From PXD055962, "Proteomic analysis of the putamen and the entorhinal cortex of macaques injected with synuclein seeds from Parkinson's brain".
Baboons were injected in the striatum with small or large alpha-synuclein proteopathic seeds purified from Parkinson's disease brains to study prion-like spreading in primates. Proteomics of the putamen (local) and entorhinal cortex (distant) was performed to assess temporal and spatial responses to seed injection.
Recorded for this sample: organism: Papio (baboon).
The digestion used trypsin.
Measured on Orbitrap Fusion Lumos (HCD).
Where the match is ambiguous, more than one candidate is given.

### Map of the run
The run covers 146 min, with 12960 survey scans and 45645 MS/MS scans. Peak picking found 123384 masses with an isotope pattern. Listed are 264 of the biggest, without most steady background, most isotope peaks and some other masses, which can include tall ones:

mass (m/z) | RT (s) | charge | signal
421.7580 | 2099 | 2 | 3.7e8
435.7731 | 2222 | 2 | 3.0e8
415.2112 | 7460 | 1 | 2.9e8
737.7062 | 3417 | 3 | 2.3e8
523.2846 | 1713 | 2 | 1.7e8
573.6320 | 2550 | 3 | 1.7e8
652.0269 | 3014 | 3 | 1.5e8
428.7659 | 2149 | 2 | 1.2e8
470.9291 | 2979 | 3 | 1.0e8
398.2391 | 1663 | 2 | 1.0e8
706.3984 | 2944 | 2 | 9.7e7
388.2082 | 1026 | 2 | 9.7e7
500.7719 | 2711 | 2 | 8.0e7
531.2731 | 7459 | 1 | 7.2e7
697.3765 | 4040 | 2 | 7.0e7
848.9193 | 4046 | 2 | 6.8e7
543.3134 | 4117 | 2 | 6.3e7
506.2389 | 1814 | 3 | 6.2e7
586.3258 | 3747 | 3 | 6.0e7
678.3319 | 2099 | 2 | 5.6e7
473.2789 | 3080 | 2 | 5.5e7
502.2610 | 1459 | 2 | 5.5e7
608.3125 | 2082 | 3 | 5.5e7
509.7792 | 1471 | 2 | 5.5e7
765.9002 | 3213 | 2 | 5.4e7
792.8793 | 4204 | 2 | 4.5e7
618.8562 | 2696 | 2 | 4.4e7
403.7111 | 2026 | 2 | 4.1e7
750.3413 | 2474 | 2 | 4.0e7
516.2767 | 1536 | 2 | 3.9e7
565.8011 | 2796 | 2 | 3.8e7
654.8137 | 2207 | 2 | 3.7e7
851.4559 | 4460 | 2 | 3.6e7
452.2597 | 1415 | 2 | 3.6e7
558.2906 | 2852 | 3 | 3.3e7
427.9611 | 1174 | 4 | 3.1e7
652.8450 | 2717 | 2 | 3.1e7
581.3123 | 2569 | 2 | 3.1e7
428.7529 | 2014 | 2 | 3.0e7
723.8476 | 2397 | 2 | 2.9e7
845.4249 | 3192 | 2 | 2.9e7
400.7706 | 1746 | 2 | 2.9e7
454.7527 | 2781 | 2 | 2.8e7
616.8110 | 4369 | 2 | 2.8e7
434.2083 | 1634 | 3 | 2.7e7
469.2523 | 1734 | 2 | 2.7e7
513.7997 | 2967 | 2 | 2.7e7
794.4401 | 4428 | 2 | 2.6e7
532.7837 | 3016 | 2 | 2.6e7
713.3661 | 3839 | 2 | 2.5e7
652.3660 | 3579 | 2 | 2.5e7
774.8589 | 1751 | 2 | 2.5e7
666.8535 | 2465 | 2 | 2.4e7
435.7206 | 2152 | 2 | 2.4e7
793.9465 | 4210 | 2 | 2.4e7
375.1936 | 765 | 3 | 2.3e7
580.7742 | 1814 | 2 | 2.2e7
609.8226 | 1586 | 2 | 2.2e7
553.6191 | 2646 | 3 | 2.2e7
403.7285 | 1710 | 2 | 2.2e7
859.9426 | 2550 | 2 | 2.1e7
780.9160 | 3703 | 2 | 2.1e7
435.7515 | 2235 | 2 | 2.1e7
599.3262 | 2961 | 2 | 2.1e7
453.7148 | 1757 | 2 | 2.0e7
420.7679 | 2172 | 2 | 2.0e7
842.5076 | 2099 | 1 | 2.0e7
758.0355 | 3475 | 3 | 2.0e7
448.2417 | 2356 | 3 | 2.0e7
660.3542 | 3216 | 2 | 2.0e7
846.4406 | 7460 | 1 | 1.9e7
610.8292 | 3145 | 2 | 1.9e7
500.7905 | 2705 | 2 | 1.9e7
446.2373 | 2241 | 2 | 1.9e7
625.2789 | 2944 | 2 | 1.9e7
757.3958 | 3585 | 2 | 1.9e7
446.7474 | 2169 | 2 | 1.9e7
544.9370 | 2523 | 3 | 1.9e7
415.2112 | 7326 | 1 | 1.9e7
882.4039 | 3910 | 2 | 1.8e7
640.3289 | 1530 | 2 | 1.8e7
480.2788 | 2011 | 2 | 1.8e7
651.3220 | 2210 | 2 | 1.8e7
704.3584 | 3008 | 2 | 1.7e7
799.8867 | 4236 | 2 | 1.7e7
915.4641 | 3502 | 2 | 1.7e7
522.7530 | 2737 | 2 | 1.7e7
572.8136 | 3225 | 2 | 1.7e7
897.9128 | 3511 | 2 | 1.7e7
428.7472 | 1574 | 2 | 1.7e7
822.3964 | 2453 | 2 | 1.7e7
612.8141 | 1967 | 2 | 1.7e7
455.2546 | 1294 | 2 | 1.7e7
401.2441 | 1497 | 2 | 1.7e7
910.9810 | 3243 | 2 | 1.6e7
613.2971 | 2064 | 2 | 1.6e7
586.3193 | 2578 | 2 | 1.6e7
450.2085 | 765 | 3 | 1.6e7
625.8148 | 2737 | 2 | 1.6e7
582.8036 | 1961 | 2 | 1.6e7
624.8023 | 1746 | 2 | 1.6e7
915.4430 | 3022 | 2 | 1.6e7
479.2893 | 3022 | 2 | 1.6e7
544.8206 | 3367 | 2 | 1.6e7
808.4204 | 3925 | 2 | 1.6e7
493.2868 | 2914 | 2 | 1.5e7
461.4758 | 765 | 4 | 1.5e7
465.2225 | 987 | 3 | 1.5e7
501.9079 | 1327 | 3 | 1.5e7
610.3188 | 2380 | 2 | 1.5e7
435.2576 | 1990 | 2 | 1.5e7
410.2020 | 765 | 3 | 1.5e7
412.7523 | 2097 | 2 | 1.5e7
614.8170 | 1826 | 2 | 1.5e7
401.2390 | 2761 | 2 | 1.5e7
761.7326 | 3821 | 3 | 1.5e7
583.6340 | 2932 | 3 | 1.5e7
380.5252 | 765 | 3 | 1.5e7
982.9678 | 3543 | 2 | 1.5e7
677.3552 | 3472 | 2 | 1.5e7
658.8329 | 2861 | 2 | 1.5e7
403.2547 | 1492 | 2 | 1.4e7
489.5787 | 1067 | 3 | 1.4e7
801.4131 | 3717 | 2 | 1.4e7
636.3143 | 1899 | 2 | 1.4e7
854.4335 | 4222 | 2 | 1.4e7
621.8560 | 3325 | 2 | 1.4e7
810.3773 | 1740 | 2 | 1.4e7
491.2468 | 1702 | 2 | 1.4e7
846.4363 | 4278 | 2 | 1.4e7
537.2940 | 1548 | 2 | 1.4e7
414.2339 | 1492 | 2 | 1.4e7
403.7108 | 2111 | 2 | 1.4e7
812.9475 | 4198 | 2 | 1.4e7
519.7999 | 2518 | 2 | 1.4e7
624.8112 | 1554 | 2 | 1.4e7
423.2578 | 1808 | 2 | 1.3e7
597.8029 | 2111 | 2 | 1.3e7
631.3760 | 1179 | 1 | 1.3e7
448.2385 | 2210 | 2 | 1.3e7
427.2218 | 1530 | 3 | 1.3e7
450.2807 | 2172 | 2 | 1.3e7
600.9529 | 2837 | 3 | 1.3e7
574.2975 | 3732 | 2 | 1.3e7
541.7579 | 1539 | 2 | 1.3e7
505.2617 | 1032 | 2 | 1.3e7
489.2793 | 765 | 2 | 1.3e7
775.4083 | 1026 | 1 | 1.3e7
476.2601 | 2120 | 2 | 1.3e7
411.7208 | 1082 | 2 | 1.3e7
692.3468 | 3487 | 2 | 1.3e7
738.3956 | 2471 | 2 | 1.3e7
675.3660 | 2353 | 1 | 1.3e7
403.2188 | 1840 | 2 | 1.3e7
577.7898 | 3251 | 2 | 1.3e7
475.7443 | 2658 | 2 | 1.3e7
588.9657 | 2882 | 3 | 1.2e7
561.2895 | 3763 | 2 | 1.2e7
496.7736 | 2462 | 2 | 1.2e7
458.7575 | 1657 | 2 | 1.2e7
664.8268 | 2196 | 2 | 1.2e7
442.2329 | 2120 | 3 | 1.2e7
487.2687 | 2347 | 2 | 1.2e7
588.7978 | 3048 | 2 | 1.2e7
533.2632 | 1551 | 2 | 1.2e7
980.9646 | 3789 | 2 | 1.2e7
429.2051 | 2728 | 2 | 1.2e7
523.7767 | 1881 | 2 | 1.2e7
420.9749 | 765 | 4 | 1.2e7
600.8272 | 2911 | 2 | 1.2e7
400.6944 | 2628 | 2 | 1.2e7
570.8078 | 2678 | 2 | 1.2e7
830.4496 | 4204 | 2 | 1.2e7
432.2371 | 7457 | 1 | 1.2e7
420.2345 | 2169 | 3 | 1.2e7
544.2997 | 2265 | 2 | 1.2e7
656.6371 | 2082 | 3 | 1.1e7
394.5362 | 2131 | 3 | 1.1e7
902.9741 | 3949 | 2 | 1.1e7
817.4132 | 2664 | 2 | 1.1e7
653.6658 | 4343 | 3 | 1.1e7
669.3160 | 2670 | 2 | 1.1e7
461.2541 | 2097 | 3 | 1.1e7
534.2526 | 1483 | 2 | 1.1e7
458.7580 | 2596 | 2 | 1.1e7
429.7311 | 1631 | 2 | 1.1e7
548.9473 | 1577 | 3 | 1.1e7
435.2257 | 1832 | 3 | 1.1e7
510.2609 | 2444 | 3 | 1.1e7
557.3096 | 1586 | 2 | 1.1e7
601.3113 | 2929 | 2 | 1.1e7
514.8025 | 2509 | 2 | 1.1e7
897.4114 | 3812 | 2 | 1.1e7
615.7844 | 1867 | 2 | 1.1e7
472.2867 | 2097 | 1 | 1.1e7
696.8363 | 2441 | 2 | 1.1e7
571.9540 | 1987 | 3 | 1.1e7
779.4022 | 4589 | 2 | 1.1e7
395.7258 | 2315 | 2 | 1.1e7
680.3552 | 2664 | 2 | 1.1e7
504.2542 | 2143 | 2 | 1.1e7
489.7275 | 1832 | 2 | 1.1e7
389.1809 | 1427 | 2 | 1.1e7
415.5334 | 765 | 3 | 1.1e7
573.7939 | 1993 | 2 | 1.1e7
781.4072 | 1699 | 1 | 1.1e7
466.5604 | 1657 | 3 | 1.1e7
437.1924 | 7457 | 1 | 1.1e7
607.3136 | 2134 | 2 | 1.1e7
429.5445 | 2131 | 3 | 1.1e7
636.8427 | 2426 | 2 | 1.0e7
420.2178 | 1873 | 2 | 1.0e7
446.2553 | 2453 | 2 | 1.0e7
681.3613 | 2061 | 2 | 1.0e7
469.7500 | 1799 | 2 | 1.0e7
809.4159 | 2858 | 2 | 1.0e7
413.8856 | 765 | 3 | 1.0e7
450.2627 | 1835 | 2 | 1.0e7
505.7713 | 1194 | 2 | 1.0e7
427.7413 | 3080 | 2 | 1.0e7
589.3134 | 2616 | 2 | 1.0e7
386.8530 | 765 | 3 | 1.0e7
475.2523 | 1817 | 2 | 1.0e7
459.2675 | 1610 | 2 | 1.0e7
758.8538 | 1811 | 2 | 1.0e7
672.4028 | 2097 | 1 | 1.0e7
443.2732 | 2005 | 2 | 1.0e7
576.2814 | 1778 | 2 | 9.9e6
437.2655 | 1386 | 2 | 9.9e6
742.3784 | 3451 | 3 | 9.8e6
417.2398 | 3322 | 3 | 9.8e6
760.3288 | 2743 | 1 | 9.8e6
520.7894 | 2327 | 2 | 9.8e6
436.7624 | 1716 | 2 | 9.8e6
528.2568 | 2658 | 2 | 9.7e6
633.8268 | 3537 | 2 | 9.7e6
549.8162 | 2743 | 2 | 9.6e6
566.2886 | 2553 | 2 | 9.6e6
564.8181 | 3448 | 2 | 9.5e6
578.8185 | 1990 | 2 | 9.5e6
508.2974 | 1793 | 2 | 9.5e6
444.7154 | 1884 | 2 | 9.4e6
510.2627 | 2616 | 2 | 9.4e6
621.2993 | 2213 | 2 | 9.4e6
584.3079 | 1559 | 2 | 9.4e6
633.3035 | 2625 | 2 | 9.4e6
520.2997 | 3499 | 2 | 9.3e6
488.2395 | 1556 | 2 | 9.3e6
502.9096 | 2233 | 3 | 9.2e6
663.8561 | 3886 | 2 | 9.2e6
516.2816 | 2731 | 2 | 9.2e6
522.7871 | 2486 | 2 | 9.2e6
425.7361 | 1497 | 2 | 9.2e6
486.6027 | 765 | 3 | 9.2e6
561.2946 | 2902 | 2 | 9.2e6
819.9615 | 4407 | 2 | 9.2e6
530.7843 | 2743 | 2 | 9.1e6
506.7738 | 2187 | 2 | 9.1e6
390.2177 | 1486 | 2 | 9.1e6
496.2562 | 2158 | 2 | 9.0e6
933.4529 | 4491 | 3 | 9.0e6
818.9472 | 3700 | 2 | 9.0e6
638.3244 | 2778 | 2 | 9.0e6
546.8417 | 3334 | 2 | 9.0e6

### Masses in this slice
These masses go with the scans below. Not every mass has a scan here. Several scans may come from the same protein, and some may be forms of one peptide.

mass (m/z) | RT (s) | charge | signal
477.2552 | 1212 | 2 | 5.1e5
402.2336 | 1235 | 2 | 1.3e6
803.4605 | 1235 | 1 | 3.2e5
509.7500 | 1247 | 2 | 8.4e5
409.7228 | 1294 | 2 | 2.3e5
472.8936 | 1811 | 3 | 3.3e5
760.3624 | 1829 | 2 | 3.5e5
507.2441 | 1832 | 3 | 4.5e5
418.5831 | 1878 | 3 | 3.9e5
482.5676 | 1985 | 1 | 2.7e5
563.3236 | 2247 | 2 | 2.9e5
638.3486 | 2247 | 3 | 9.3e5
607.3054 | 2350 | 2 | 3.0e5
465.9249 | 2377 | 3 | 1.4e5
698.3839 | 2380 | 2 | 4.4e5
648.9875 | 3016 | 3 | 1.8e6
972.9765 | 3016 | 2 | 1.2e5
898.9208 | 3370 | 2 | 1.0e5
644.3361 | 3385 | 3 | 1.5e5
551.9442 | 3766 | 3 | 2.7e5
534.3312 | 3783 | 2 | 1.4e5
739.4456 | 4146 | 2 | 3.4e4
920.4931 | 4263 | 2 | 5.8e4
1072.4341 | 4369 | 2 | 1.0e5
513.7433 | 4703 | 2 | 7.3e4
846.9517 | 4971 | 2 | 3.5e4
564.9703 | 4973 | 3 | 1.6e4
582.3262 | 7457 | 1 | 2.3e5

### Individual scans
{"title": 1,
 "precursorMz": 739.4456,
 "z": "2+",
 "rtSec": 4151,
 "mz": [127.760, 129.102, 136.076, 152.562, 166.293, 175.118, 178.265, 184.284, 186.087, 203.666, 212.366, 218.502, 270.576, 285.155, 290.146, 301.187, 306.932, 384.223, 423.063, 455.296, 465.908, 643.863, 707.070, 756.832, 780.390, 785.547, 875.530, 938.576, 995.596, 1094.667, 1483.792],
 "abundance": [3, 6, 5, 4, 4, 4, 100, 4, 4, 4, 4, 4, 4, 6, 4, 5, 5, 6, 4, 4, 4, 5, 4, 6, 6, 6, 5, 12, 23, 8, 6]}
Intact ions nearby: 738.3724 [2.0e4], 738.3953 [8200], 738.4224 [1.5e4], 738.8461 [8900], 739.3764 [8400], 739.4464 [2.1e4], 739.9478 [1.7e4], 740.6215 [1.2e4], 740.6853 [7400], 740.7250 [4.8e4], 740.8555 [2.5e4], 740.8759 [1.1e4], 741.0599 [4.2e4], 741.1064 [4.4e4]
Annotation:
129.102: a2
175.118: y1
285.155: internal-GIN
384.223: b4
938.576: y10
995.596: y11
1094.667: y12
Proposed peptide: VGINVGPVVAGVIGAR
Certainty: very likely
Source protein: adenylate cyclase (A0A096N1U3, Papio anubis)

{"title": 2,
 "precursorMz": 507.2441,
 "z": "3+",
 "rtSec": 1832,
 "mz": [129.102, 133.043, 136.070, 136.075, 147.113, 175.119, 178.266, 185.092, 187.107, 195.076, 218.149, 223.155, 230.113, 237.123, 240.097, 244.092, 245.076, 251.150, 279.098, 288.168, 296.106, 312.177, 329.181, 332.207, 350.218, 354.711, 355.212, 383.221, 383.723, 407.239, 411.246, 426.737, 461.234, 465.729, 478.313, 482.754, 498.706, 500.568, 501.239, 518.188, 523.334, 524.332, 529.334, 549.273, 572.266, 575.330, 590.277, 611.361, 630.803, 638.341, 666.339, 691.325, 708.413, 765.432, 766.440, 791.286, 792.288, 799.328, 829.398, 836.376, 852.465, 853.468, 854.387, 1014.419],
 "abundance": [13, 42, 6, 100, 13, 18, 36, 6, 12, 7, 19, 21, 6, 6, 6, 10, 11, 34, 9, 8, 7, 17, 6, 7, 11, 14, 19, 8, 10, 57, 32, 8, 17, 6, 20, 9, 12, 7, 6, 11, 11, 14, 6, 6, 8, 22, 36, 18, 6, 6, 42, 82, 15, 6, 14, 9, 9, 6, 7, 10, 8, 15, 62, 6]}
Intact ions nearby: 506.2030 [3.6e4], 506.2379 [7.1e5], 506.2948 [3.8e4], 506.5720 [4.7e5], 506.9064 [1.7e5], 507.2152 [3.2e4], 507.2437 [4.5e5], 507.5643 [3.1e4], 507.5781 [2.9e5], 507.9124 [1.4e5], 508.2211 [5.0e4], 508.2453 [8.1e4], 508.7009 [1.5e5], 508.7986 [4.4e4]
Annotation:
129.102: y1-H2O
133.043: immonium C(cam)
136.075: immonium Y
147.113: y1
218.149: y2
223.155: a2
244.092: internal-EN
251.150: b2
329.181: y3-H2O
332.207: b3-H2O
350.218: b3
407.239: b4
461.234: y4
465.729: b8²⁺
498.706: y8-H2O²⁺
501.239: prec-H2O³⁺
572.266: y5-H2O
590.277: y5
638.341: a6
666.339: b6
691.325: y6
829.398: b7
836.376: y7-H2O
854.387: y7
1014.419: y8
Proposed peptide: HLVGVC[Carbamidomethyl]YTENEAK
Certainty: near certain
Source protein: Cytochrome c1, heme protein, mitochondrial (CYC1, A0A8I5NVF4, Papio anubis)
Further peaks fit a co-eluting peptide: QEYDESGPSIVHR, 3+, precursor 506.24. Ions: y1 175.119, y2 312.177, y3 411.246, y4 524.332, y5 611.361, y6 708.413, y7 765.432, y8 852.465

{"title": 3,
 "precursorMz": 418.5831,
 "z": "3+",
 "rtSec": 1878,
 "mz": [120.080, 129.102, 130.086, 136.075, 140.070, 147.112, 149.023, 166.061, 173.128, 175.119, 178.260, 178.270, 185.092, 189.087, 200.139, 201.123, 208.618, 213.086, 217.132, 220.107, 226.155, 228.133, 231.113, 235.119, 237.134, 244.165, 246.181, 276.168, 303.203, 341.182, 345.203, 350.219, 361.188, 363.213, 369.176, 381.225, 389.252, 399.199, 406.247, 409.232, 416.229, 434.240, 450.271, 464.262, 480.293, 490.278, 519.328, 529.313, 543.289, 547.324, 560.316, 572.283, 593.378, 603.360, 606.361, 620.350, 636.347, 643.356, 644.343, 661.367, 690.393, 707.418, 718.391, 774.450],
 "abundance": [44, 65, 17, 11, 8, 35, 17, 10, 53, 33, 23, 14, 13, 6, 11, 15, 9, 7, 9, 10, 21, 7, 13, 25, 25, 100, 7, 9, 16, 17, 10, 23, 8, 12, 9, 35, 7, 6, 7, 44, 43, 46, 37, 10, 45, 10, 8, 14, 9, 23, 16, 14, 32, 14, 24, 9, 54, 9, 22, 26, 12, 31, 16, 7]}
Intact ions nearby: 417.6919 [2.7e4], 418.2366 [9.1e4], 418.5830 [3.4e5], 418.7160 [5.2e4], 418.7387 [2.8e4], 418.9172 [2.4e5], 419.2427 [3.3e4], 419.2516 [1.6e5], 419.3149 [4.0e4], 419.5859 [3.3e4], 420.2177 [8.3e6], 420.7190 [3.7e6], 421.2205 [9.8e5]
Annotation:
120.080: immonium F
129.102: y1-H2O
130.086: y1-NH3
147.112: y1
200.139: internal-IN-CO
208.618: b4-H2O²⁺
226.155: y2-H2O
228.133: internal-IN
235.119: internal-HP
237.134: internal-VH
244.165: y2
276.168: b2
350.219: internal-IVH
363.213: y3-H2O
381.225: y3
406.247: a4
416.229: b4-H2O
434.240: b4
464.262: internal-NIVH
480.293: y4
519.328: a5
529.313: b5-H2O
547.324: b5
593.378: y5
643.356: b6-H2O
644.343: b6-NH3
661.367: b6
690.393: y6-NH3
707.418: y6
774.450: b7
Proposed peptide: KFGTINIVHPK
Certainty: near certain
Source protein: Phosphoserine aminotransferase (A0A8I5NER9, Papio anubis)

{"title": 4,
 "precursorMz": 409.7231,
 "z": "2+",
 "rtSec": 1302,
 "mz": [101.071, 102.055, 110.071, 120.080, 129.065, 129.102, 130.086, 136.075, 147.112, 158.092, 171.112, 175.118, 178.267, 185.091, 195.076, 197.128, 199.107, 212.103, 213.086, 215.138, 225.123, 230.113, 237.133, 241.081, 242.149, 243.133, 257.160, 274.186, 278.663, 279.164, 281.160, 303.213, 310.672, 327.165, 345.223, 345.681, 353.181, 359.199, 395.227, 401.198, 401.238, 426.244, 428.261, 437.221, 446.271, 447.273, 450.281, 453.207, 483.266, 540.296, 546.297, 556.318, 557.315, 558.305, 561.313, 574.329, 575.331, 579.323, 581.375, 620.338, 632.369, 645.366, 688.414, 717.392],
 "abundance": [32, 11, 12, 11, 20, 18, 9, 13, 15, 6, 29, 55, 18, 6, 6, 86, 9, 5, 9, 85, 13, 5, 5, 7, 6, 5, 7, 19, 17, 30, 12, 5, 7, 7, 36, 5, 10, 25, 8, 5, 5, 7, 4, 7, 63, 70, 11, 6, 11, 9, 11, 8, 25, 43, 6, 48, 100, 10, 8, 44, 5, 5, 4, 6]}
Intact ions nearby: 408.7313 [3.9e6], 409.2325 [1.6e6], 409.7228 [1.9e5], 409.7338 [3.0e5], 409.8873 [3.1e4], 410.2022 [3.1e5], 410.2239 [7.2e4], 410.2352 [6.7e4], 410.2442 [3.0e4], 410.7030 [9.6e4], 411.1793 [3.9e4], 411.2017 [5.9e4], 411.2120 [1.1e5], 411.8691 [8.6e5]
Annotation:
101.071: immonium Q
120.080: immonium F
129.102: y1-H2O
130.086: y1-NH3
147.112: y1
171.112: a2
199.107: b2
310.672: y5²⁺
359.199: y6²⁺
395.227: y3
620.338: y5
717.392: y6
Proposed peptide: TPPQTFK
Certainty: very likely
Source protein: NADH-ubiquinone oxidoreductase chain 5 (ND5, A0A895G7N8, Papio anubis)

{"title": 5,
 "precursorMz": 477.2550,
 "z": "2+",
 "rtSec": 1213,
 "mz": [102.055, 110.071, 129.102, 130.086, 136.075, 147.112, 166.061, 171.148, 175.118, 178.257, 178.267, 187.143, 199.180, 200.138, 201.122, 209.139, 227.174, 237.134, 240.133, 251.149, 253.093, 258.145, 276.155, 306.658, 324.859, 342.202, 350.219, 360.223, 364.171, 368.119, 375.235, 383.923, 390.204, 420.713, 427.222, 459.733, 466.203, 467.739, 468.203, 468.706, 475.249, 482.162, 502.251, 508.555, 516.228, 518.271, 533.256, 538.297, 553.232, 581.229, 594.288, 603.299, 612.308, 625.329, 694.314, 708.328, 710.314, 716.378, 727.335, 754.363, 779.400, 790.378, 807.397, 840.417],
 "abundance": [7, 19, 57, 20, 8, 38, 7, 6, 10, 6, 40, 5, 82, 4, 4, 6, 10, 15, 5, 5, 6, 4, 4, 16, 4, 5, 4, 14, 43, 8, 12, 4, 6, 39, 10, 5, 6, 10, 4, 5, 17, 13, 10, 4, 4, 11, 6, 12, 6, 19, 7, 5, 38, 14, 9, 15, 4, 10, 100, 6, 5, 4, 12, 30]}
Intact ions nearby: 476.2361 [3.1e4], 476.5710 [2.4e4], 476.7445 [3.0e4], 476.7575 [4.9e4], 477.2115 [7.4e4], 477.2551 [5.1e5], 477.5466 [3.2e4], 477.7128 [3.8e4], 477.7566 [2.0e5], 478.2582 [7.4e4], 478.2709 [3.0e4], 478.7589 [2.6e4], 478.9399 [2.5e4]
Annotation:
110.071: immonium H
129.102: y1-H2O
130.086: y1-NH3
147.112: y1
199.180: a2
227.174: b2
240.133: b4²⁺
253.093: internal-DH
306.658: y5²⁺
342.202: b3
360.223: y3
364.171: y6²⁺
368.119: internal-DHD
420.713: y7²⁺
466.203: internal-HDNV
475.249: y4
482.162: internal-DHDN
594.288: b5
612.308: y5
708.328: b6
710.314: y6-NH3
727.335: y6
779.400: a7
790.378: b7-NH3
807.397: b7
840.417: y7
Proposed peptide: LLDHDNVK
Certainty: near certain
Source protein: Ganglioside-induced differentiation-associated protein 1 (GDAP1, A0A096NRK0, Papio anubis)
Further peaks fit a co-eluting peptide: VHLTPEEK, 2+, precursor 476.76. Ions: b2 237.134, y2 276.155, b3 350.219, y4 502.251, y5 603.299, y6 716.378

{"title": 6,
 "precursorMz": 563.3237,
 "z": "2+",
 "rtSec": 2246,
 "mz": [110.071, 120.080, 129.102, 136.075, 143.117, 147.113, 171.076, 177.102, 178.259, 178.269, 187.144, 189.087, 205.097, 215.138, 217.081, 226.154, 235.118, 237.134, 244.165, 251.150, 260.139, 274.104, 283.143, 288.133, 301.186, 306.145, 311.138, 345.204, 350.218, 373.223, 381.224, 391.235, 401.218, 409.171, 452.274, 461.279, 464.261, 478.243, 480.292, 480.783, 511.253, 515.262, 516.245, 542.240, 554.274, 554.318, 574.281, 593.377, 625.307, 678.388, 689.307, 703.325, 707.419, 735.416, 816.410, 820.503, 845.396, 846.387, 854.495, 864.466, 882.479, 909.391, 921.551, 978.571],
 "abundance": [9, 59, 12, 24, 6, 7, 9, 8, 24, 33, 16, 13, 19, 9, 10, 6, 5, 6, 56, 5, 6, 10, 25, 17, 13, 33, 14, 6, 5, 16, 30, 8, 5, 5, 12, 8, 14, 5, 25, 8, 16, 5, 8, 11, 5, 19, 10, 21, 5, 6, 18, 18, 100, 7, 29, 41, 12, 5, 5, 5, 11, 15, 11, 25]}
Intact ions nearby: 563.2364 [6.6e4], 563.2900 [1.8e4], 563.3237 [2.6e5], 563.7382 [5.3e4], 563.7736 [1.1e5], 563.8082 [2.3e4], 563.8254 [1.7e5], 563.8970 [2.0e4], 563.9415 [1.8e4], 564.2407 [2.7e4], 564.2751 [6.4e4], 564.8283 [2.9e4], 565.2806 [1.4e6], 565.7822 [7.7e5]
Relative to scan 3, the neutral mass is about 128.09 Da lighter. Shared peaks include that scan's y1, y2, y3, y4, y5 and y6. Shifted by that mass: that scan's b4 to 306.145 (b3 here).
Annotation:
110.071: immonium H
120.080: immonium F
129.102: y1-H2O
147.113: y1
177.102: a2
187.144: internal-TI-CO
205.097: b2
215.138: internal-TI
226.154: y2-H2O
235.118: internal-HP
237.134: internal-VH
244.165: y2
288.133: b3-H2O
306.145: b3
350.218: internal-IVH
381.224: y3
401.218: b4-H2O
452.274: y8-H2O²⁺
461.279: y8²⁺
464.261: internal-NIVH
480.292: y4
480.783: y9-H2O²⁺
515.262: b5-H2O
516.245: b5-NH3
554.318: prec-H2O²⁺
593.377: y5
707.419: y6
820.503: y7
864.466: b8-H2O
882.479: b8
921.551: y8
978.571: y9
Proposed peptide: FGTINIVHPK
Certainty: near certain
Source protein: Phosphoserine aminotransferase (A0A8I5NER9, Papio anubis)

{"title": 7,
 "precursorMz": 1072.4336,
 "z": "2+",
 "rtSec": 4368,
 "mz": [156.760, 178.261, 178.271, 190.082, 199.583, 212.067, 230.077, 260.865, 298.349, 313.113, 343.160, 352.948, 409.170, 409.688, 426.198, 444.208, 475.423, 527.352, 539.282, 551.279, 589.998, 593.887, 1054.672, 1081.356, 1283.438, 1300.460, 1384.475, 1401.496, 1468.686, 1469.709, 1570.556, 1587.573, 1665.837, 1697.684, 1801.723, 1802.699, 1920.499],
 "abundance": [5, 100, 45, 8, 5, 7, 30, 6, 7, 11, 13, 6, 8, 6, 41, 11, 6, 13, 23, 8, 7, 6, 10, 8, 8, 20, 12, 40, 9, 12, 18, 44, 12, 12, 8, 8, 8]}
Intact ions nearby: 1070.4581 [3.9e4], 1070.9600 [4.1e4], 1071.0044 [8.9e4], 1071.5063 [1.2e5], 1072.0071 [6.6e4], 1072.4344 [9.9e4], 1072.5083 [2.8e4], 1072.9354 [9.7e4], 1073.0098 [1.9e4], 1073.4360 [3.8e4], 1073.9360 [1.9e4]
Annotation:
190.082: y2
212.067: b2-H2O
230.077: b2
343.160: b3
426.198: b4-H2O
444.208: b4
539.282: b5-H2O
1300.460: y12
1384.475: y13-NH3
1401.496: y13
1570.556: y14-NH3
1587.573: y14
1697.684: b14
1801.723: y16
Proposed peptide: DNLTLWTSDQQDEEAGEGN with a sodium ion in place of a proton (+21.982 Da); the site is not settled
Certainty: toss-up
Source protein: Tyrosine 3-monooxygenase/tryptophan 5-monooxygenase activation protein eta (YWHAH, A9CB38, Papio anubis), if the peptide is right

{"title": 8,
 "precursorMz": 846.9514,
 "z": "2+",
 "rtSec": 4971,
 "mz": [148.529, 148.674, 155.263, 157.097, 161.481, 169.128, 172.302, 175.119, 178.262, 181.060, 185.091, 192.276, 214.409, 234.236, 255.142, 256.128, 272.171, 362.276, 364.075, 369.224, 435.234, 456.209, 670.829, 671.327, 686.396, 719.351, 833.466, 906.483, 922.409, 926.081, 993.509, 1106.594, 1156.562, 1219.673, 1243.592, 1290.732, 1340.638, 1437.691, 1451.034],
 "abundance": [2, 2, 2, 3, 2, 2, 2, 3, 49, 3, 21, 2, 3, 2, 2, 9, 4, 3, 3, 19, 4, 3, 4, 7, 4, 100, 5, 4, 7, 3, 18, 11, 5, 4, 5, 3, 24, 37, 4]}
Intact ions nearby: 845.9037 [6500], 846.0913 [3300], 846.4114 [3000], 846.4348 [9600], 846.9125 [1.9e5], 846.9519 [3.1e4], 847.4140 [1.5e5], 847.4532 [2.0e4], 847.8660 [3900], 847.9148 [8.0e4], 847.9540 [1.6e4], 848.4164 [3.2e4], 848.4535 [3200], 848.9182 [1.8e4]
Annotation:
175.119: y1
255.142: y2-NH3
272.171: y2
435.234: y3
456.209: b5-H2O
906.483: y7
993.509: y8
1106.594: y9
1219.673: y10
1290.732: y11
Proposed peptide: SLSDALISLQMVYPR
Certainty: very likely
Source protein: Nck-associated protein 1 (NCKAP1, A0A2I3LMB8, Papio anubis)

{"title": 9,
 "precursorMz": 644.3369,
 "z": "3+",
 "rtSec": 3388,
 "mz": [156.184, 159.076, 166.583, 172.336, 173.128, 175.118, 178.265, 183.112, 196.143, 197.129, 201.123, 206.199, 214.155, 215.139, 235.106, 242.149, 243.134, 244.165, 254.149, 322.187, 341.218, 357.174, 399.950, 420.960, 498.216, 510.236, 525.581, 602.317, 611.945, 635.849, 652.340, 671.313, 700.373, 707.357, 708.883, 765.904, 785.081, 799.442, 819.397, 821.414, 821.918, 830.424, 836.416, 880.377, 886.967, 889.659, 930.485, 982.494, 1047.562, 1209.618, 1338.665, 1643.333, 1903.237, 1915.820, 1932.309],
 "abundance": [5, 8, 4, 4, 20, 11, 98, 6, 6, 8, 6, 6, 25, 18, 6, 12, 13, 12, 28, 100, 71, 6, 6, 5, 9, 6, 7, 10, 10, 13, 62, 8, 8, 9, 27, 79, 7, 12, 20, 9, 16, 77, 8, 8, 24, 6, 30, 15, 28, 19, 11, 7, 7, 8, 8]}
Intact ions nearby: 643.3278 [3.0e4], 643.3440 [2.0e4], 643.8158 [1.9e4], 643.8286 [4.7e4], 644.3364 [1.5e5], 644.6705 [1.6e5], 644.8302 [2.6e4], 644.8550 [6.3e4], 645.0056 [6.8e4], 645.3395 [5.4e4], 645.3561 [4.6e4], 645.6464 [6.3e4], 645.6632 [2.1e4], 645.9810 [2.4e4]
Annotation:
159.076: b2
173.128: internal-SL-CO
175.118: y1
183.112: internal-SL-H2O
197.129: internal-PV
201.123: internal-SL
215.139: internal-IT
243.134: internal-LE
244.165: a3
254.149: b3-H2O
322.187: y2
357.174: internal-LEN
498.216: b5-NH3
652.340: y11²⁺
700.373: y12-NH3²⁺
708.883: y12²⁺
765.904: y13²⁺
819.397: y7
821.414: y14-H2O²⁺
821.918: y14-NH3²⁺
830.424: y14²⁺
886.967: y15²⁺
930.485: y16²⁺
Proposed peptide: ASLENITNLRPVGEDFR
Certainty: near certain
Source protein: CXXC motif containing zinc binding protein (CZIB, A0A096N0W1, Papio anubis)

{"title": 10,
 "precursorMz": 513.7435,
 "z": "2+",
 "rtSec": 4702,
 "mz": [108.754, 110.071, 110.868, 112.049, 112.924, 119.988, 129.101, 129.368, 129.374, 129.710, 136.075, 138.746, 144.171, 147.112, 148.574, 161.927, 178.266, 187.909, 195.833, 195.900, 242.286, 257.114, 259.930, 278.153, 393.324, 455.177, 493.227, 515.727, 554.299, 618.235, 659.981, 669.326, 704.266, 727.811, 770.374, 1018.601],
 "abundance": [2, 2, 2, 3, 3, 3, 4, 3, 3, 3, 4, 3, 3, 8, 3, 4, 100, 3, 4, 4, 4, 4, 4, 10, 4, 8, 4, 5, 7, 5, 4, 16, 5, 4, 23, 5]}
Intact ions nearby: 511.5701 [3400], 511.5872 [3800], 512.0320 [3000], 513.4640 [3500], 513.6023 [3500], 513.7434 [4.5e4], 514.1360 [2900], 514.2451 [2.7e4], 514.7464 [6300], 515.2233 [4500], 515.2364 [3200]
Annotation: none
Proposed peptide: unidentified

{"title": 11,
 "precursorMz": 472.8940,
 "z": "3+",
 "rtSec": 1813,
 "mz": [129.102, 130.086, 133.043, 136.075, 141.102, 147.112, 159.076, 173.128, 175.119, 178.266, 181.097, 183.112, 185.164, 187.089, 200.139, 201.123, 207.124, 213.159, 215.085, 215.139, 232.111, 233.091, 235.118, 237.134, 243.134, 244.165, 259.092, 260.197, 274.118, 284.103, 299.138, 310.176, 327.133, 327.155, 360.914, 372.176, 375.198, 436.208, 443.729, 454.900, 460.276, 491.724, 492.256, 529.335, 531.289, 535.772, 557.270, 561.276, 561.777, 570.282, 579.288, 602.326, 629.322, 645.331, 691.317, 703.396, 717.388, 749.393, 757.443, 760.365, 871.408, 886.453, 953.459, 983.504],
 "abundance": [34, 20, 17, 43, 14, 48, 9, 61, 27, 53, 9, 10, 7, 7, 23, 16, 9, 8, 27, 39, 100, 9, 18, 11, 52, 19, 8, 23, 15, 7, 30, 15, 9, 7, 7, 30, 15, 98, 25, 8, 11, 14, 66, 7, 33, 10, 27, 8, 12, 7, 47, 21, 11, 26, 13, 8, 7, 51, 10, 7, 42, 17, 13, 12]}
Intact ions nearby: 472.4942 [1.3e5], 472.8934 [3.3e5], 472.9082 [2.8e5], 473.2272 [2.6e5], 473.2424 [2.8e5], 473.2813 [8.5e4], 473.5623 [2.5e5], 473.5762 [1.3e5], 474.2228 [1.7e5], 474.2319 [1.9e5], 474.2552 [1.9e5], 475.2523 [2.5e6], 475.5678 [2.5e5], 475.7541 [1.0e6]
Annotation:
133.043: a1
175.119: y1
232.111: a2
375.198: y3
443.729: y7²⁺
492.256: y8²⁺
535.772: y9²⁺
570.282: y10-H2O²⁺
579.288: y10²⁺
602.326: y5
749.393: y6
886.453: y7
983.504: y8
Proposed peptide: C[Carbamidomethyl]VSSPHFQVAER
Certainty: near certain
Source protein: Serine/threonine-protein phosphatase 2A 56 kDa regulatory subunit (PPP2R5D, A0A2I3NBH7, Papio anubis)

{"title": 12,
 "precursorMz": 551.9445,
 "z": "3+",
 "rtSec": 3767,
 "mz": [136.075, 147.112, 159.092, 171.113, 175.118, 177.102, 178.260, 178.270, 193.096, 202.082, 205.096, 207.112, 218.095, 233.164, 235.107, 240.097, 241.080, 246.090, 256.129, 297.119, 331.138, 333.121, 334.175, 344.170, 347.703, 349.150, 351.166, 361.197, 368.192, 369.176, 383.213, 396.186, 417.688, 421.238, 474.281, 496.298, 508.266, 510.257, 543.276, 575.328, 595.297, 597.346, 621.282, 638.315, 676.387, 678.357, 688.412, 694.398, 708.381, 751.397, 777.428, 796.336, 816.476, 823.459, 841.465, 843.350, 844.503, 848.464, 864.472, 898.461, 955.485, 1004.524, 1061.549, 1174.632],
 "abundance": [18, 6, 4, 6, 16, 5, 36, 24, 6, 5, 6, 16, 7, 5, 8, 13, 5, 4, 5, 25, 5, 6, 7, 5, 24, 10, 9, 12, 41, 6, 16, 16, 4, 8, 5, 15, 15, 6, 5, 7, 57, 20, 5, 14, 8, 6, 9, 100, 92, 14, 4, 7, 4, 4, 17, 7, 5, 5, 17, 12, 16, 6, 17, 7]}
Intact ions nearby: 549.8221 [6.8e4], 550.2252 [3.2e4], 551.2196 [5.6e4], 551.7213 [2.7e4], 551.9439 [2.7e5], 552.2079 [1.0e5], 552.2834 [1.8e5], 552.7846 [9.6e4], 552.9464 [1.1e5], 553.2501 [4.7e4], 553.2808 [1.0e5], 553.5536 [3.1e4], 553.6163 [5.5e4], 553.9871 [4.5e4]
Annotation:
136.075: immonium Y
175.118: y1
207.112: a2
235.107: b2
331.138: b3-H2O
333.121: internal-SNM
334.175: internal-LGY
347.703: y6²⁺
349.150: b3
383.213: y3
421.238: y7²⁺
496.298: y4
597.346: y5
676.387: y6-H2O
694.398: y6
796.336: b7-NH3
823.459: y7-H2O
841.465: y7
1004.524: y8
1061.549: y9
1174.632: y10
Proposed peptide: FSNMLGYFPTIAHR
Certainty: near certain
Source protein: NADH-ubiquinone oxidoreductase chain 5 (ND5, A0A895G7N8, Papio anubis)
Further peaks fit a co-eluting peptide: FGFLQEFSK, 2+, precursor 551.78. Ions: y1 147.112, b2 205.096, y4 510.257, y5 638.315, y6 751.397, y7 898.461, y8 955.485

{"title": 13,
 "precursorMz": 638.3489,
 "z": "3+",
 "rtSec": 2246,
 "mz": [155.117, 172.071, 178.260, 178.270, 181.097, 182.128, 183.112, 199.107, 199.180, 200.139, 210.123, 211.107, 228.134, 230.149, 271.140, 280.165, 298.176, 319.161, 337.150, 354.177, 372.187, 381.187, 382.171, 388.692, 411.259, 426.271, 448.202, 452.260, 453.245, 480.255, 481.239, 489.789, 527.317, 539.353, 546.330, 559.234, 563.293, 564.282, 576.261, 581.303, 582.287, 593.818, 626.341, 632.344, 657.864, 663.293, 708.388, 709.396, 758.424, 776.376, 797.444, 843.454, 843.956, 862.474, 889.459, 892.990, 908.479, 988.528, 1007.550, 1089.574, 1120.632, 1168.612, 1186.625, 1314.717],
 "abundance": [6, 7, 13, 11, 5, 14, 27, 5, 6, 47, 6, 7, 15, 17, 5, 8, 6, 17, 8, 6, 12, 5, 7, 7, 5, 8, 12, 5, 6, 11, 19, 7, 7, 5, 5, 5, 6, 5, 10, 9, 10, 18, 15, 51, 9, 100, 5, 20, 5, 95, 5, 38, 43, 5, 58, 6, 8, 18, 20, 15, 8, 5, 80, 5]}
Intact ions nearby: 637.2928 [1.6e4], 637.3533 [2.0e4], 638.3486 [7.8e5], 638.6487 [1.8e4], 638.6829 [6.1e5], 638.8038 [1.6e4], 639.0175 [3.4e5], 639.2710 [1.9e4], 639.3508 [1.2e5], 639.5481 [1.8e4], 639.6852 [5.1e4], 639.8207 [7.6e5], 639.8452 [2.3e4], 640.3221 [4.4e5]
Annotation:
172.071: internal-GN
181.097: internal-PT-H2O
199.107: internal-PT
200.139: a2
210.123: b2-H2O
211.107: b2-NH3
228.134: b2
230.149: internal-TK
271.140: internal-VGN
280.165: internal-PTV-H2O
298.176: internal-PTV
319.161: y3
372.187: internal-GNVT
381.187: b4-H2O
382.171: b4-NH3
388.692: y7²⁺
411.259: internal-PTVI
426.271: internal-VTKP
448.202: y4
480.255: b5-H2O
481.239: b5-NH3
559.234: y5-NH3
576.261: y5
581.303: b6-H2O
582.287: b6-NH3
593.818: y11²⁺
632.344: prec-H2O³⁺
657.864: y12²⁺
663.293: y6
708.388: y13²⁺
709.396: b7-H2O
776.376: y7
843.454: y16²⁺
843.956: y16²⁺ M+1
889.459: y8
892.990: y17²⁺
908.479: b9-NH3
988.528: y9
1007.550: b10-NH3
1089.574: y10
1120.632: b11-NH3
1168.612: y11-H2O
1186.625: y11
1314.717: y12
Proposed peptide: QVGNVTKPTVIISQEGDK
Certainty: near certain
Source protein: Cytosolic fatty-acid binding proteins domain-containing protein (A0A8I5N3N2, Papio anubis)

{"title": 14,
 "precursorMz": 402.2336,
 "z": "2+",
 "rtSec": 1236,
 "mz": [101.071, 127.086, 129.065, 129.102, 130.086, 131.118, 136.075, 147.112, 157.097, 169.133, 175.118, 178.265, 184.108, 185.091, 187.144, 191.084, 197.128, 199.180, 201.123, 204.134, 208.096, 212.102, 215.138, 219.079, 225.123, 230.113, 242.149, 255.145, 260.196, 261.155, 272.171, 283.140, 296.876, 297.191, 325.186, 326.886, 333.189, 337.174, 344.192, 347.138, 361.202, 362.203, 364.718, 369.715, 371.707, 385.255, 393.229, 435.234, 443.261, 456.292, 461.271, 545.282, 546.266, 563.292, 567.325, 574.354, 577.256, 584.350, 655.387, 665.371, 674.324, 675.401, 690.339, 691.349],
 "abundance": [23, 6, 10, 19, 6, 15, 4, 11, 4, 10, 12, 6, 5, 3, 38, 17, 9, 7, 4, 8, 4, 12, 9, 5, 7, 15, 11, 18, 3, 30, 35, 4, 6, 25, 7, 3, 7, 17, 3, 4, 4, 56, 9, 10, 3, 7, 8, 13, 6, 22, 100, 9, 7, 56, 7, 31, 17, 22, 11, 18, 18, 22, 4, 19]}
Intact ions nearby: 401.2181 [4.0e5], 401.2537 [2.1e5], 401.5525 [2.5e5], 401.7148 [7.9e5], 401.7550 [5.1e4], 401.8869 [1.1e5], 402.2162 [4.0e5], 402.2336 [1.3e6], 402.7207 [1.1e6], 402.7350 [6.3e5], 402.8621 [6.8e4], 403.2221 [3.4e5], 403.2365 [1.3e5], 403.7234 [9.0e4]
Annotation:
101.071: a2
129.065: b2
129.102: y1-H2O
130.086: y1-NH3
147.112: y1
204.134: y2
212.102: b3-H2O
230.113: b3
261.155: y3
325.186: b4-H2O
344.192: y4-H2O
362.203: y4
364.718: y8-H2O²⁺
393.229: prec-H2O²⁺
443.261: y5-H2O
461.271: y5
574.354: y6
675.401: y7
Proposed peptide: GATIVTGGK
Certainty: near certain
Source protein: Succinate-semialdehyde dehydrogenase (ALDH5A1, A0A096NLC1, Papio anubis)
Further peaks fit a co-eluting peptide: M[Oxidation]AQALPR, 2+, precursor 401.71. Ions: y1 175.118, b2 219.079, y2 272.171, b3 347.138, y3 385.255, y4 456.292, y5 584.350, y6 655.387

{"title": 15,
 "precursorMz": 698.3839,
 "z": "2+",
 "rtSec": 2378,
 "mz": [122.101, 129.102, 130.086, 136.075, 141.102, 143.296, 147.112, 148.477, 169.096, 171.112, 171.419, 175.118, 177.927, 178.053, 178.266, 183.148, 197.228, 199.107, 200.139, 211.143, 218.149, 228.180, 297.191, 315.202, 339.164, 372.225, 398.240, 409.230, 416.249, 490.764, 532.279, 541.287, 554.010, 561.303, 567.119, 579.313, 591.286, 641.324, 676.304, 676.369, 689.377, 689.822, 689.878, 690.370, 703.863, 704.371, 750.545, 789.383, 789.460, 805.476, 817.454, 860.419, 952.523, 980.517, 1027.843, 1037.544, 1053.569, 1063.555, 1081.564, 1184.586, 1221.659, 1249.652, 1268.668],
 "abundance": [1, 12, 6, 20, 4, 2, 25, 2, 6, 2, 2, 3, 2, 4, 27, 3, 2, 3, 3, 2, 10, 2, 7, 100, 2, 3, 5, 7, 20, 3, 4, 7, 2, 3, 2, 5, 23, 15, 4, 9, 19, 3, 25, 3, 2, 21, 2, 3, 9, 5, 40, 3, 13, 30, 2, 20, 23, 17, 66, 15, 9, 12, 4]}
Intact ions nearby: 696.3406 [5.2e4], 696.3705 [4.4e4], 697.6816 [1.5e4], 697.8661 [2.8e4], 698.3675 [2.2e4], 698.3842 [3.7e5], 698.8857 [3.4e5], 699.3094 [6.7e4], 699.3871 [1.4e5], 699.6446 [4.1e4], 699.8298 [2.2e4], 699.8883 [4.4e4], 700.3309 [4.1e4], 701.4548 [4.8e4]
Annotation:
129.102: y1-H2O
130.086: y1-NH3
136.075: immonium Y
141.102: internal-PA-CO
147.112: y1
169.096: internal-PA
171.112: internal-TP-CO
199.107: internal-TP
200.139: y2-H2O
218.149: y2
228.180: a2
297.191: y3-H2O
315.202: y3
398.240: y4-H2O
409.230: b7²⁺
416.249: y4
490.764: b8²⁺
532.279: b9-H2O²⁺
541.287: b9²⁺
561.303: y5-H2O
579.313: y5
591.286: b5
689.377: prec-H2O²⁺
689.878: prec-H2O²⁺ M+1
704.371: b6
789.460: a7
805.476: y7
817.454: b7
952.523: a8
980.517: b8
1053.569: a9
1063.555: b9-H2O
1081.564: b9
1221.659: y11-H2O
1249.652: b11
Proposed peptide: RVYGDIIYTPAK
Certainty: near certain
Source protein: Succinate-semialdehyde dehydrogenase (ALDH5A1, A0A096NLC1, Papio anubis)

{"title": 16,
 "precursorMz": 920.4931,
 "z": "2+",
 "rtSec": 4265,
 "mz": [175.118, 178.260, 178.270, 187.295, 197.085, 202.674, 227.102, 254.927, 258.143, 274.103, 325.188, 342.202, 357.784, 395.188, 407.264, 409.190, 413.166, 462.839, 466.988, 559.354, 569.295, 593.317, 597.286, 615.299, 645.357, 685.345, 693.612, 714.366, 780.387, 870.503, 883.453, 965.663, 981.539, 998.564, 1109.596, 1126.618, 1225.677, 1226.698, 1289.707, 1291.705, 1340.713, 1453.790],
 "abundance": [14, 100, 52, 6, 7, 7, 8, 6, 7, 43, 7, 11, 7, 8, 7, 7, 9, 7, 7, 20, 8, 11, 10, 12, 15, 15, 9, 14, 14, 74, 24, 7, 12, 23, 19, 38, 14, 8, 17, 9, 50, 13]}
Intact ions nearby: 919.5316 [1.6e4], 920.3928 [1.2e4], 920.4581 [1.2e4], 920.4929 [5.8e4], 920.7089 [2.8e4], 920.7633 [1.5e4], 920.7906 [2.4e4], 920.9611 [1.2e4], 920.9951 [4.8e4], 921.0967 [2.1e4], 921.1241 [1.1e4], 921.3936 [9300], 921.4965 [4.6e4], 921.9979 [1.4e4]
Annotation:
175.118: y1
274.103: b3
325.188: internal-QPV
342.202: internal-DLL
559.354: y5
597.286: b6-H2O
615.299: b6
714.366: b7
870.503: y8
981.539: y9-NH3
998.564: y9
1109.596: y10-NH3
1126.618: y10
1225.677: y11
1340.713: y12
1453.790: y13
Proposed peptide: TGDLLDVQQPVDLGTLR
Certainty: near certain
Source protein: 5-oxoprolinase, ATP-hydrolysing (OPLAH, A0A2I3MWN0, Papio anubis)

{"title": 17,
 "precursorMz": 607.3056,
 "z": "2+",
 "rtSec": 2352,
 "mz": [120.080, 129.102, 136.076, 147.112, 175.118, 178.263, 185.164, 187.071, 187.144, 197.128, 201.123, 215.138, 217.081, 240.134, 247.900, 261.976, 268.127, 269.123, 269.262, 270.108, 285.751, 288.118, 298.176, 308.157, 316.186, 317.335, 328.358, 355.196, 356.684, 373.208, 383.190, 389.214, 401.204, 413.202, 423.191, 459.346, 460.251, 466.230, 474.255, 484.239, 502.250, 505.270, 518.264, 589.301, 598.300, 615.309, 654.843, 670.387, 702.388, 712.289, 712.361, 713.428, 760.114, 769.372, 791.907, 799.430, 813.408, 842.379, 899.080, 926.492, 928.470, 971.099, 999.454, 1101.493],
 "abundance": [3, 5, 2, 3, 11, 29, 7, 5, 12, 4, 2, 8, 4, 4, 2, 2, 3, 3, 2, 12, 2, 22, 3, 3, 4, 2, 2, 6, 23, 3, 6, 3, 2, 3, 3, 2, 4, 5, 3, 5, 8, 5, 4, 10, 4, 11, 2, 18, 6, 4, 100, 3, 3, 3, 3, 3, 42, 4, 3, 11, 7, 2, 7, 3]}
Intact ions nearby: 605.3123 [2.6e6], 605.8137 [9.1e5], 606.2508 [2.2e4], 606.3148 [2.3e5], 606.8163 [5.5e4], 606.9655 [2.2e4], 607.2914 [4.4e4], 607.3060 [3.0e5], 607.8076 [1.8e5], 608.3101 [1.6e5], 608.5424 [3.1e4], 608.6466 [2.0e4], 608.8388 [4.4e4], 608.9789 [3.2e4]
Annotation:
175.118: y1
187.071: b2
187.144: internal-TL-CO
197.128: internal-TL-H2O
215.138: internal-TL
217.081: internal-DT
270.108: b3-H2O
288.118: b3
298.176: internal-TLT-H2O
308.157: y5²⁺
316.186: internal-TLT
356.684: y6²⁺
373.208: a4
383.190: b4-H2O
389.214: y3
401.204: b4
474.255: a5
484.239: b5-H2O
502.250: b5
505.270: y9-H2O²⁺
598.300: prec-H2O²⁺
615.309: y5
712.361: y6
813.408: y7
926.492: y8
Proposed peptide: ADTLTPPEVDR
Certainty: near certain
Source protein: Septin 4 (SEPTIN4, A0A2I3MU17, Papio anubis)

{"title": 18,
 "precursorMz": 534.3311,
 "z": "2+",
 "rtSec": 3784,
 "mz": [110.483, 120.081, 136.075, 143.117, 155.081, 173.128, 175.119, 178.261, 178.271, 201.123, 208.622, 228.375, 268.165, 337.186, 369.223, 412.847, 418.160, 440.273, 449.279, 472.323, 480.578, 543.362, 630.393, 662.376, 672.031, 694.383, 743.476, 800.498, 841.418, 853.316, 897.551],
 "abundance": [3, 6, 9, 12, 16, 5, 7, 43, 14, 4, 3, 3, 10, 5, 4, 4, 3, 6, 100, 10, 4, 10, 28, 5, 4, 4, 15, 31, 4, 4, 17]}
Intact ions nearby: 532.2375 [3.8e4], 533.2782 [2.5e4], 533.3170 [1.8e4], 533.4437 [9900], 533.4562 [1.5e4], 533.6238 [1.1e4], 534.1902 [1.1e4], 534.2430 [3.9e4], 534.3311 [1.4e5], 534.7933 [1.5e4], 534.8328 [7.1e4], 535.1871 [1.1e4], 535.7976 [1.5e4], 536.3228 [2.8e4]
Annotation:
143.117: a2
155.081: internal-PG
173.128: internal-LS-CO
175.119: y1
201.123: internal-LS
268.165: b3
440.273: y9-H2O²⁺
449.279: y9²⁺
472.323: y4
543.362: y5
630.393: y6
743.476: y7
800.498: y8
897.551: y9
Proposed peptide: GLPGLSAALLR
Certainty: near certain
Source protein: Succinate-semialdehyde dehydrogenase (ALDH5A1, A0A096NLC1, Papio anubis)

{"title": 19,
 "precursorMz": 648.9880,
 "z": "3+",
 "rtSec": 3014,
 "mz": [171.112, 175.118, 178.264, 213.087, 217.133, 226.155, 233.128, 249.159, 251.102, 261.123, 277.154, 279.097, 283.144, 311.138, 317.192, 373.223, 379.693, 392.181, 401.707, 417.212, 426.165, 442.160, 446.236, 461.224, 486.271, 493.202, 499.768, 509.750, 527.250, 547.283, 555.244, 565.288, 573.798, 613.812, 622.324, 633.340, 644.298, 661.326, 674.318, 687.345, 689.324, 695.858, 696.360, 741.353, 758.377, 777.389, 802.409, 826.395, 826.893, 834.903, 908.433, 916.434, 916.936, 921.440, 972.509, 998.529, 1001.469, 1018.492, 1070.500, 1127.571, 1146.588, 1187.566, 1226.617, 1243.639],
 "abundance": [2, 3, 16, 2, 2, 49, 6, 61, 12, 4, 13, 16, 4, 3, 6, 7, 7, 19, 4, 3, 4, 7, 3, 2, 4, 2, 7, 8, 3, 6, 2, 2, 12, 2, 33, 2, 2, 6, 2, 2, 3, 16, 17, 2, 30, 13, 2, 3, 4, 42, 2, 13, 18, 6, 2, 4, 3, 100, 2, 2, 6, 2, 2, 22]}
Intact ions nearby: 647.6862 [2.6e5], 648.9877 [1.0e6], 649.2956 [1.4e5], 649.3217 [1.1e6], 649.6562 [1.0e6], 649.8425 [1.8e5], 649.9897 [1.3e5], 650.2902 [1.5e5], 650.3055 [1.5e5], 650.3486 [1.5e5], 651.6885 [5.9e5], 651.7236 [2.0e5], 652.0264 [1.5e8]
Annotation:
175.118: y1
226.155: internal-PK
233.128: internal-PY-CO
249.159: a2
251.102: internal-YD-CO
261.123: internal-PY
277.154: b2
279.097: internal-YD
283.144: internal-YF-CO
311.138: internal-YF
317.192: y3
373.223: internal-FPK
379.693: y7²⁺
392.181: b3
426.165: internal-DYF
442.160: internal-YDY
446.236: y4
461.224: y8²⁺
486.271: internal-PKPY
509.750: y9²⁺
527.250: a4
547.283: y5
555.244: b4
565.288: y10-NH3²⁺
573.798: y10²⁺
613.812: y11-NH3²⁺
622.324: y11²⁺
644.298: y6-NH3
661.326: y6
687.345: y12-NH3²⁺
695.858: y12²⁺
696.360: y12²⁺ M+1
741.353: y7-NH3
758.377: y7
777.389: y13²⁺
826.395: y14-NH3²⁺
826.893: y14-NH3²⁺ M+1
834.903: y14²⁺
916.434: y15²⁺
916.936: y15²⁺ M+1
921.440: y8
1001.469: y9-NH3
1018.492: y9
1146.588: y10
1187.566: b9
1226.617: y11-NH3
1243.639: y11
Proposed peptide: LYDYFPKPYPNTEAAR
Certainty: near certain
Source protein: Cytochrome c1, heme protein, mitochondrial (CYC1, A0A8I5NVF4, Papio anubis)

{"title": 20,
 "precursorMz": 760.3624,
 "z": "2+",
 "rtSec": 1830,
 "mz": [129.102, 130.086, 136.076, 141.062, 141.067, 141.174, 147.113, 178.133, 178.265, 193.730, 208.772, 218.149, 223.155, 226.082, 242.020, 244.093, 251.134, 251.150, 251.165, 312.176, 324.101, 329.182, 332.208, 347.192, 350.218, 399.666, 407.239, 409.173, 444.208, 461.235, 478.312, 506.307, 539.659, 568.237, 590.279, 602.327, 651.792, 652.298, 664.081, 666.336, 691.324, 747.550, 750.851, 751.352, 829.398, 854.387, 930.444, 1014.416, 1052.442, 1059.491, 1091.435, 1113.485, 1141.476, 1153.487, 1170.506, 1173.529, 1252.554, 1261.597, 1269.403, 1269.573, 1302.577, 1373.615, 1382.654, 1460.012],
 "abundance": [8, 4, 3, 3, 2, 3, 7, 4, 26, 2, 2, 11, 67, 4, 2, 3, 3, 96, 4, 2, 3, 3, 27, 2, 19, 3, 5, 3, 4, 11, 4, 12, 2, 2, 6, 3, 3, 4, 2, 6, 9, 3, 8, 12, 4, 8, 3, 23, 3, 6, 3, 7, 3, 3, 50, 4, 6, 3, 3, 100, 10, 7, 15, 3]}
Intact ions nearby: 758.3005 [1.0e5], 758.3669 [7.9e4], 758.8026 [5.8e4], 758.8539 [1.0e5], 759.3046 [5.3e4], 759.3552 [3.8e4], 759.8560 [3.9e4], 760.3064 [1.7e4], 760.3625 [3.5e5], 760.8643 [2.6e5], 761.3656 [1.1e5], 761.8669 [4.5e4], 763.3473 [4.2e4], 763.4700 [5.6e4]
The same neutral mass as scan 2, in a different charge state and at about the same time. The peaks in common include scan 2's b7, y1, y2, y4, y5, y6, y7 and y8.
Annotation:
129.102: y1-H2O
130.086: y1-NH3
136.076: immonium Y
147.113: y1
218.149: y2
223.155: a2
226.082: internal-EN-H2O
244.093: internal-EN
251.150: b2
324.101: internal-C[Carbamidomethyl]Y
329.182: y3-H2O
332.208: b3-H2O
347.192: y3
350.218: b3
407.239: b4
444.208: y4-NH3
461.235: y4
478.312: a5
506.307: b5
590.279: y5
651.792: b11²⁺
652.298: b11²⁺ M+1
666.336: b6
691.324: y6
751.352: prec-H2O²⁺
829.398: b7
854.387: y7
930.444: b8
1014.416: y8
1059.491: b9
1113.485: y9
1153.487: y10-NH3
1170.506: y10
1173.529: b10
1252.554: y11-NH3
1269.573: y11
1302.577: b11
1373.615: b12
1382.654: y12
Proposed peptide: HLVGVC[Carbamidomethyl]YTENEAK
Certainty: near certain
Source protein: Cytochrome c1, heme protein, mitochondrial (CYC1, A0A8I5NVF4, Papio anubis)

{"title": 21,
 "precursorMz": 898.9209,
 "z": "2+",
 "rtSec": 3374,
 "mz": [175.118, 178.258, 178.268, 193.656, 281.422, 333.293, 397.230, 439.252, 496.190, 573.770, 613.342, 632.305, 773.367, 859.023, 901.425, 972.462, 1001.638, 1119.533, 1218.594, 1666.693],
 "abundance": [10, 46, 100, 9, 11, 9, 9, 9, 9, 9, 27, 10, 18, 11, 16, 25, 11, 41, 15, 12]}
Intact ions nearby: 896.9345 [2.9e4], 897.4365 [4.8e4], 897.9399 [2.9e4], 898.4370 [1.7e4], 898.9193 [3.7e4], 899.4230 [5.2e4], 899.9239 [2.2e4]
Annotation:
175.118: y1
613.342: y6
773.367: y7
901.425: y8
972.462: y9
1119.533: y10
1218.594: y11
Proposed peptide: GGTFTDVFAQC[Carbamidomethyl]PGGQVR
Certainty: very likely
Source protein: 5-oxoprolinase, ATP-hydrolysing (OPLAH, A0A2I3MWN0, Papio anubis)

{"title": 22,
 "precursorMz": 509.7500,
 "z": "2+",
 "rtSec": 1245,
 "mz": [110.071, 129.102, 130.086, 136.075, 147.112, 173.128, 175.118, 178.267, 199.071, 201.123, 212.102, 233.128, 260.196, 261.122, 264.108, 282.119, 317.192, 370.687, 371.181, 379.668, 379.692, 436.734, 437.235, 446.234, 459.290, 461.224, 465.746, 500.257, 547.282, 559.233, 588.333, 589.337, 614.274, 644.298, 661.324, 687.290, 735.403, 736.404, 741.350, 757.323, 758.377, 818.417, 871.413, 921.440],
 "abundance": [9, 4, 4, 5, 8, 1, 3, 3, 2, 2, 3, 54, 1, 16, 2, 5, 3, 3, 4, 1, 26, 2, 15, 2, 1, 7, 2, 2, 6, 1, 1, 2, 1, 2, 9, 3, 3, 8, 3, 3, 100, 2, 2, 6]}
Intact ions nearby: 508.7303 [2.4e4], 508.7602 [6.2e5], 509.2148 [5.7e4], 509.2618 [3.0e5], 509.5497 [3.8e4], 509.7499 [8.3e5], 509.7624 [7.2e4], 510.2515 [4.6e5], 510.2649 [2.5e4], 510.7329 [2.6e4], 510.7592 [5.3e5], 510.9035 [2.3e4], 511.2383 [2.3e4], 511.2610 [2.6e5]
Against scan 19, the neutral mass is about 926.46 Da lighter. Shared peaks include that scan's y3, y4, y5, y6, y7, y7²⁺, y8 and y8²⁺.
Annotation:
136.075: immonium Y
175.118: y1
212.102: internal-PN
233.128: a2
261.122: b2
317.192: y3
370.687: y7-H2O²⁺
371.181: y7-NH3²⁺
379.692: y7²⁺
446.234: y4
461.224: y8²⁺
547.282: y5
644.298: y6-NH3
661.324: y6
741.350: y7-NH3
758.377: y7
921.440: y8
Proposed peptide: PYPNTEAAR
Certainty: near certain
Source protein: Cytochrome c1, heme protein, mitochondrial (CYC1, A0A8I5NVF4, Papio anubis)

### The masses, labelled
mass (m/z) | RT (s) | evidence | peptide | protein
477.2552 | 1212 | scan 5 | LLDHDNVK | GDAP1
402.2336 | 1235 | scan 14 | GATIVTGGK | ALDH5A1
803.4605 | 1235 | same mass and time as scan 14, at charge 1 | GATIVTGGK | ALDH5A1
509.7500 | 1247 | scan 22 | PYPNTEAAR | CYC1
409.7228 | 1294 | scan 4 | TPPQTFK | ND5
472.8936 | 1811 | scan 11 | C[Carbamidomethyl]VSSPHFQVAER | PPP2R5D
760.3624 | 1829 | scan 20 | HLVGVC[Carbamidomethyl]YTENEAK | CYC1
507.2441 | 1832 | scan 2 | HLVGVC[Carbamidomethyl]YTENEAK | CYC1
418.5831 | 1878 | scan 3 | KFGTINIVHPK | Phosphoserine aminotransferase (A0A8I5NER9)
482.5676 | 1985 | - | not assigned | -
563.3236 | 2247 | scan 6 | FGTINIVHPK | Phosphoserine aminotransferase (A0A8I5NER9)
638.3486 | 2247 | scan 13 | QVGNVTKPTVIISQEGDK | Cytosolic fatty-acid binding proteins domain-containing protein (A0A8I5N3N2)
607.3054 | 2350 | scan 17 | ADTLTPPEVDR | SEPTIN4
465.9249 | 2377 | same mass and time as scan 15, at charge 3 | RVYGDIIYTPAK | ALDH5A1
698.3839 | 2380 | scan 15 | RVYGDIIYTPAK | ALDH5A1
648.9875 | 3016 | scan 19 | LYDYFPKPYPNTEAAR | CYC1
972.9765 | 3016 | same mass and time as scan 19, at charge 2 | LYDYFPKPYPNTEAAR | CYC1
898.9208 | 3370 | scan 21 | GGTFTDVFAQC[Carbamidomethyl]PGGQVR | OPLAH
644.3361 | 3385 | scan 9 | ASLENITNLRPVGEDFR | CZIB
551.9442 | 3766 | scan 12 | FSNMLGYFPTIAHR | ND5
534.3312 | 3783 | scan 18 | GLPGLSAALLR | ALDH5A1
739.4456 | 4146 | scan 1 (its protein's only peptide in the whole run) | VGINVGPVVAGVIGAR | adenylate cyclase (A0A096N1U3) (rests on one peptide)
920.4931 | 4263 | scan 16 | TGDLLDVQQPVDLGTLR | OPLAH
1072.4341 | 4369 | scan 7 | DNLTLWTSDQQDEEAGEGN with a sodium ion in place of a proton (+21.982 Da); the site is not settled (only a guess) | YWHAH, if the peptide is right
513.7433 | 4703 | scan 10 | not assigned | -
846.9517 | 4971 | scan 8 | SLSDALISLQMVYPR | NCKAP1
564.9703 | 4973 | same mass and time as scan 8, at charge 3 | SLSDALISLQMVYPR | NCKAP1
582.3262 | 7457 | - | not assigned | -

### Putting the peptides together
- Scans 2, 19, 20 and 22: 3 peptides of Cytochrome c1, heme protein, mitochondrial (CYC1, A0A8I5NVF4, Papio anubis). These scans cover residues 134-146 and 171-186 of its 325 residues.
- Scans 3 and 6: 2 peptides of Phosphoserine aminotransferase (A0A8I5NER9, Papio anubis). These scans cover residues 117-127 of its 370 residues.
- Scans 4 and 12: 2 peptides of NADH-ubiquinone oxidoreductase chain 5 (ND5, A0A895G7N8, Papio anubis). These scans cover residues 513-533 of its 601 residues.
- Scans 14, 15 and 18: 3 peptides of Succinate-semialdehyde dehydrogenase (ALDH5A1, A0A096NLC1, Papio anubis). These scans cover residues 50-60, 173-184 and 403-411 of its 535 residues.
- Scans 16 and 21: 2 peptides of 5-oxoprolinase, ATP-hydrolysing (OPLAH, A0A2I3MWN0, Papio anubis). These scans cover residues 15-31 and 157-173 of its 1288 residues.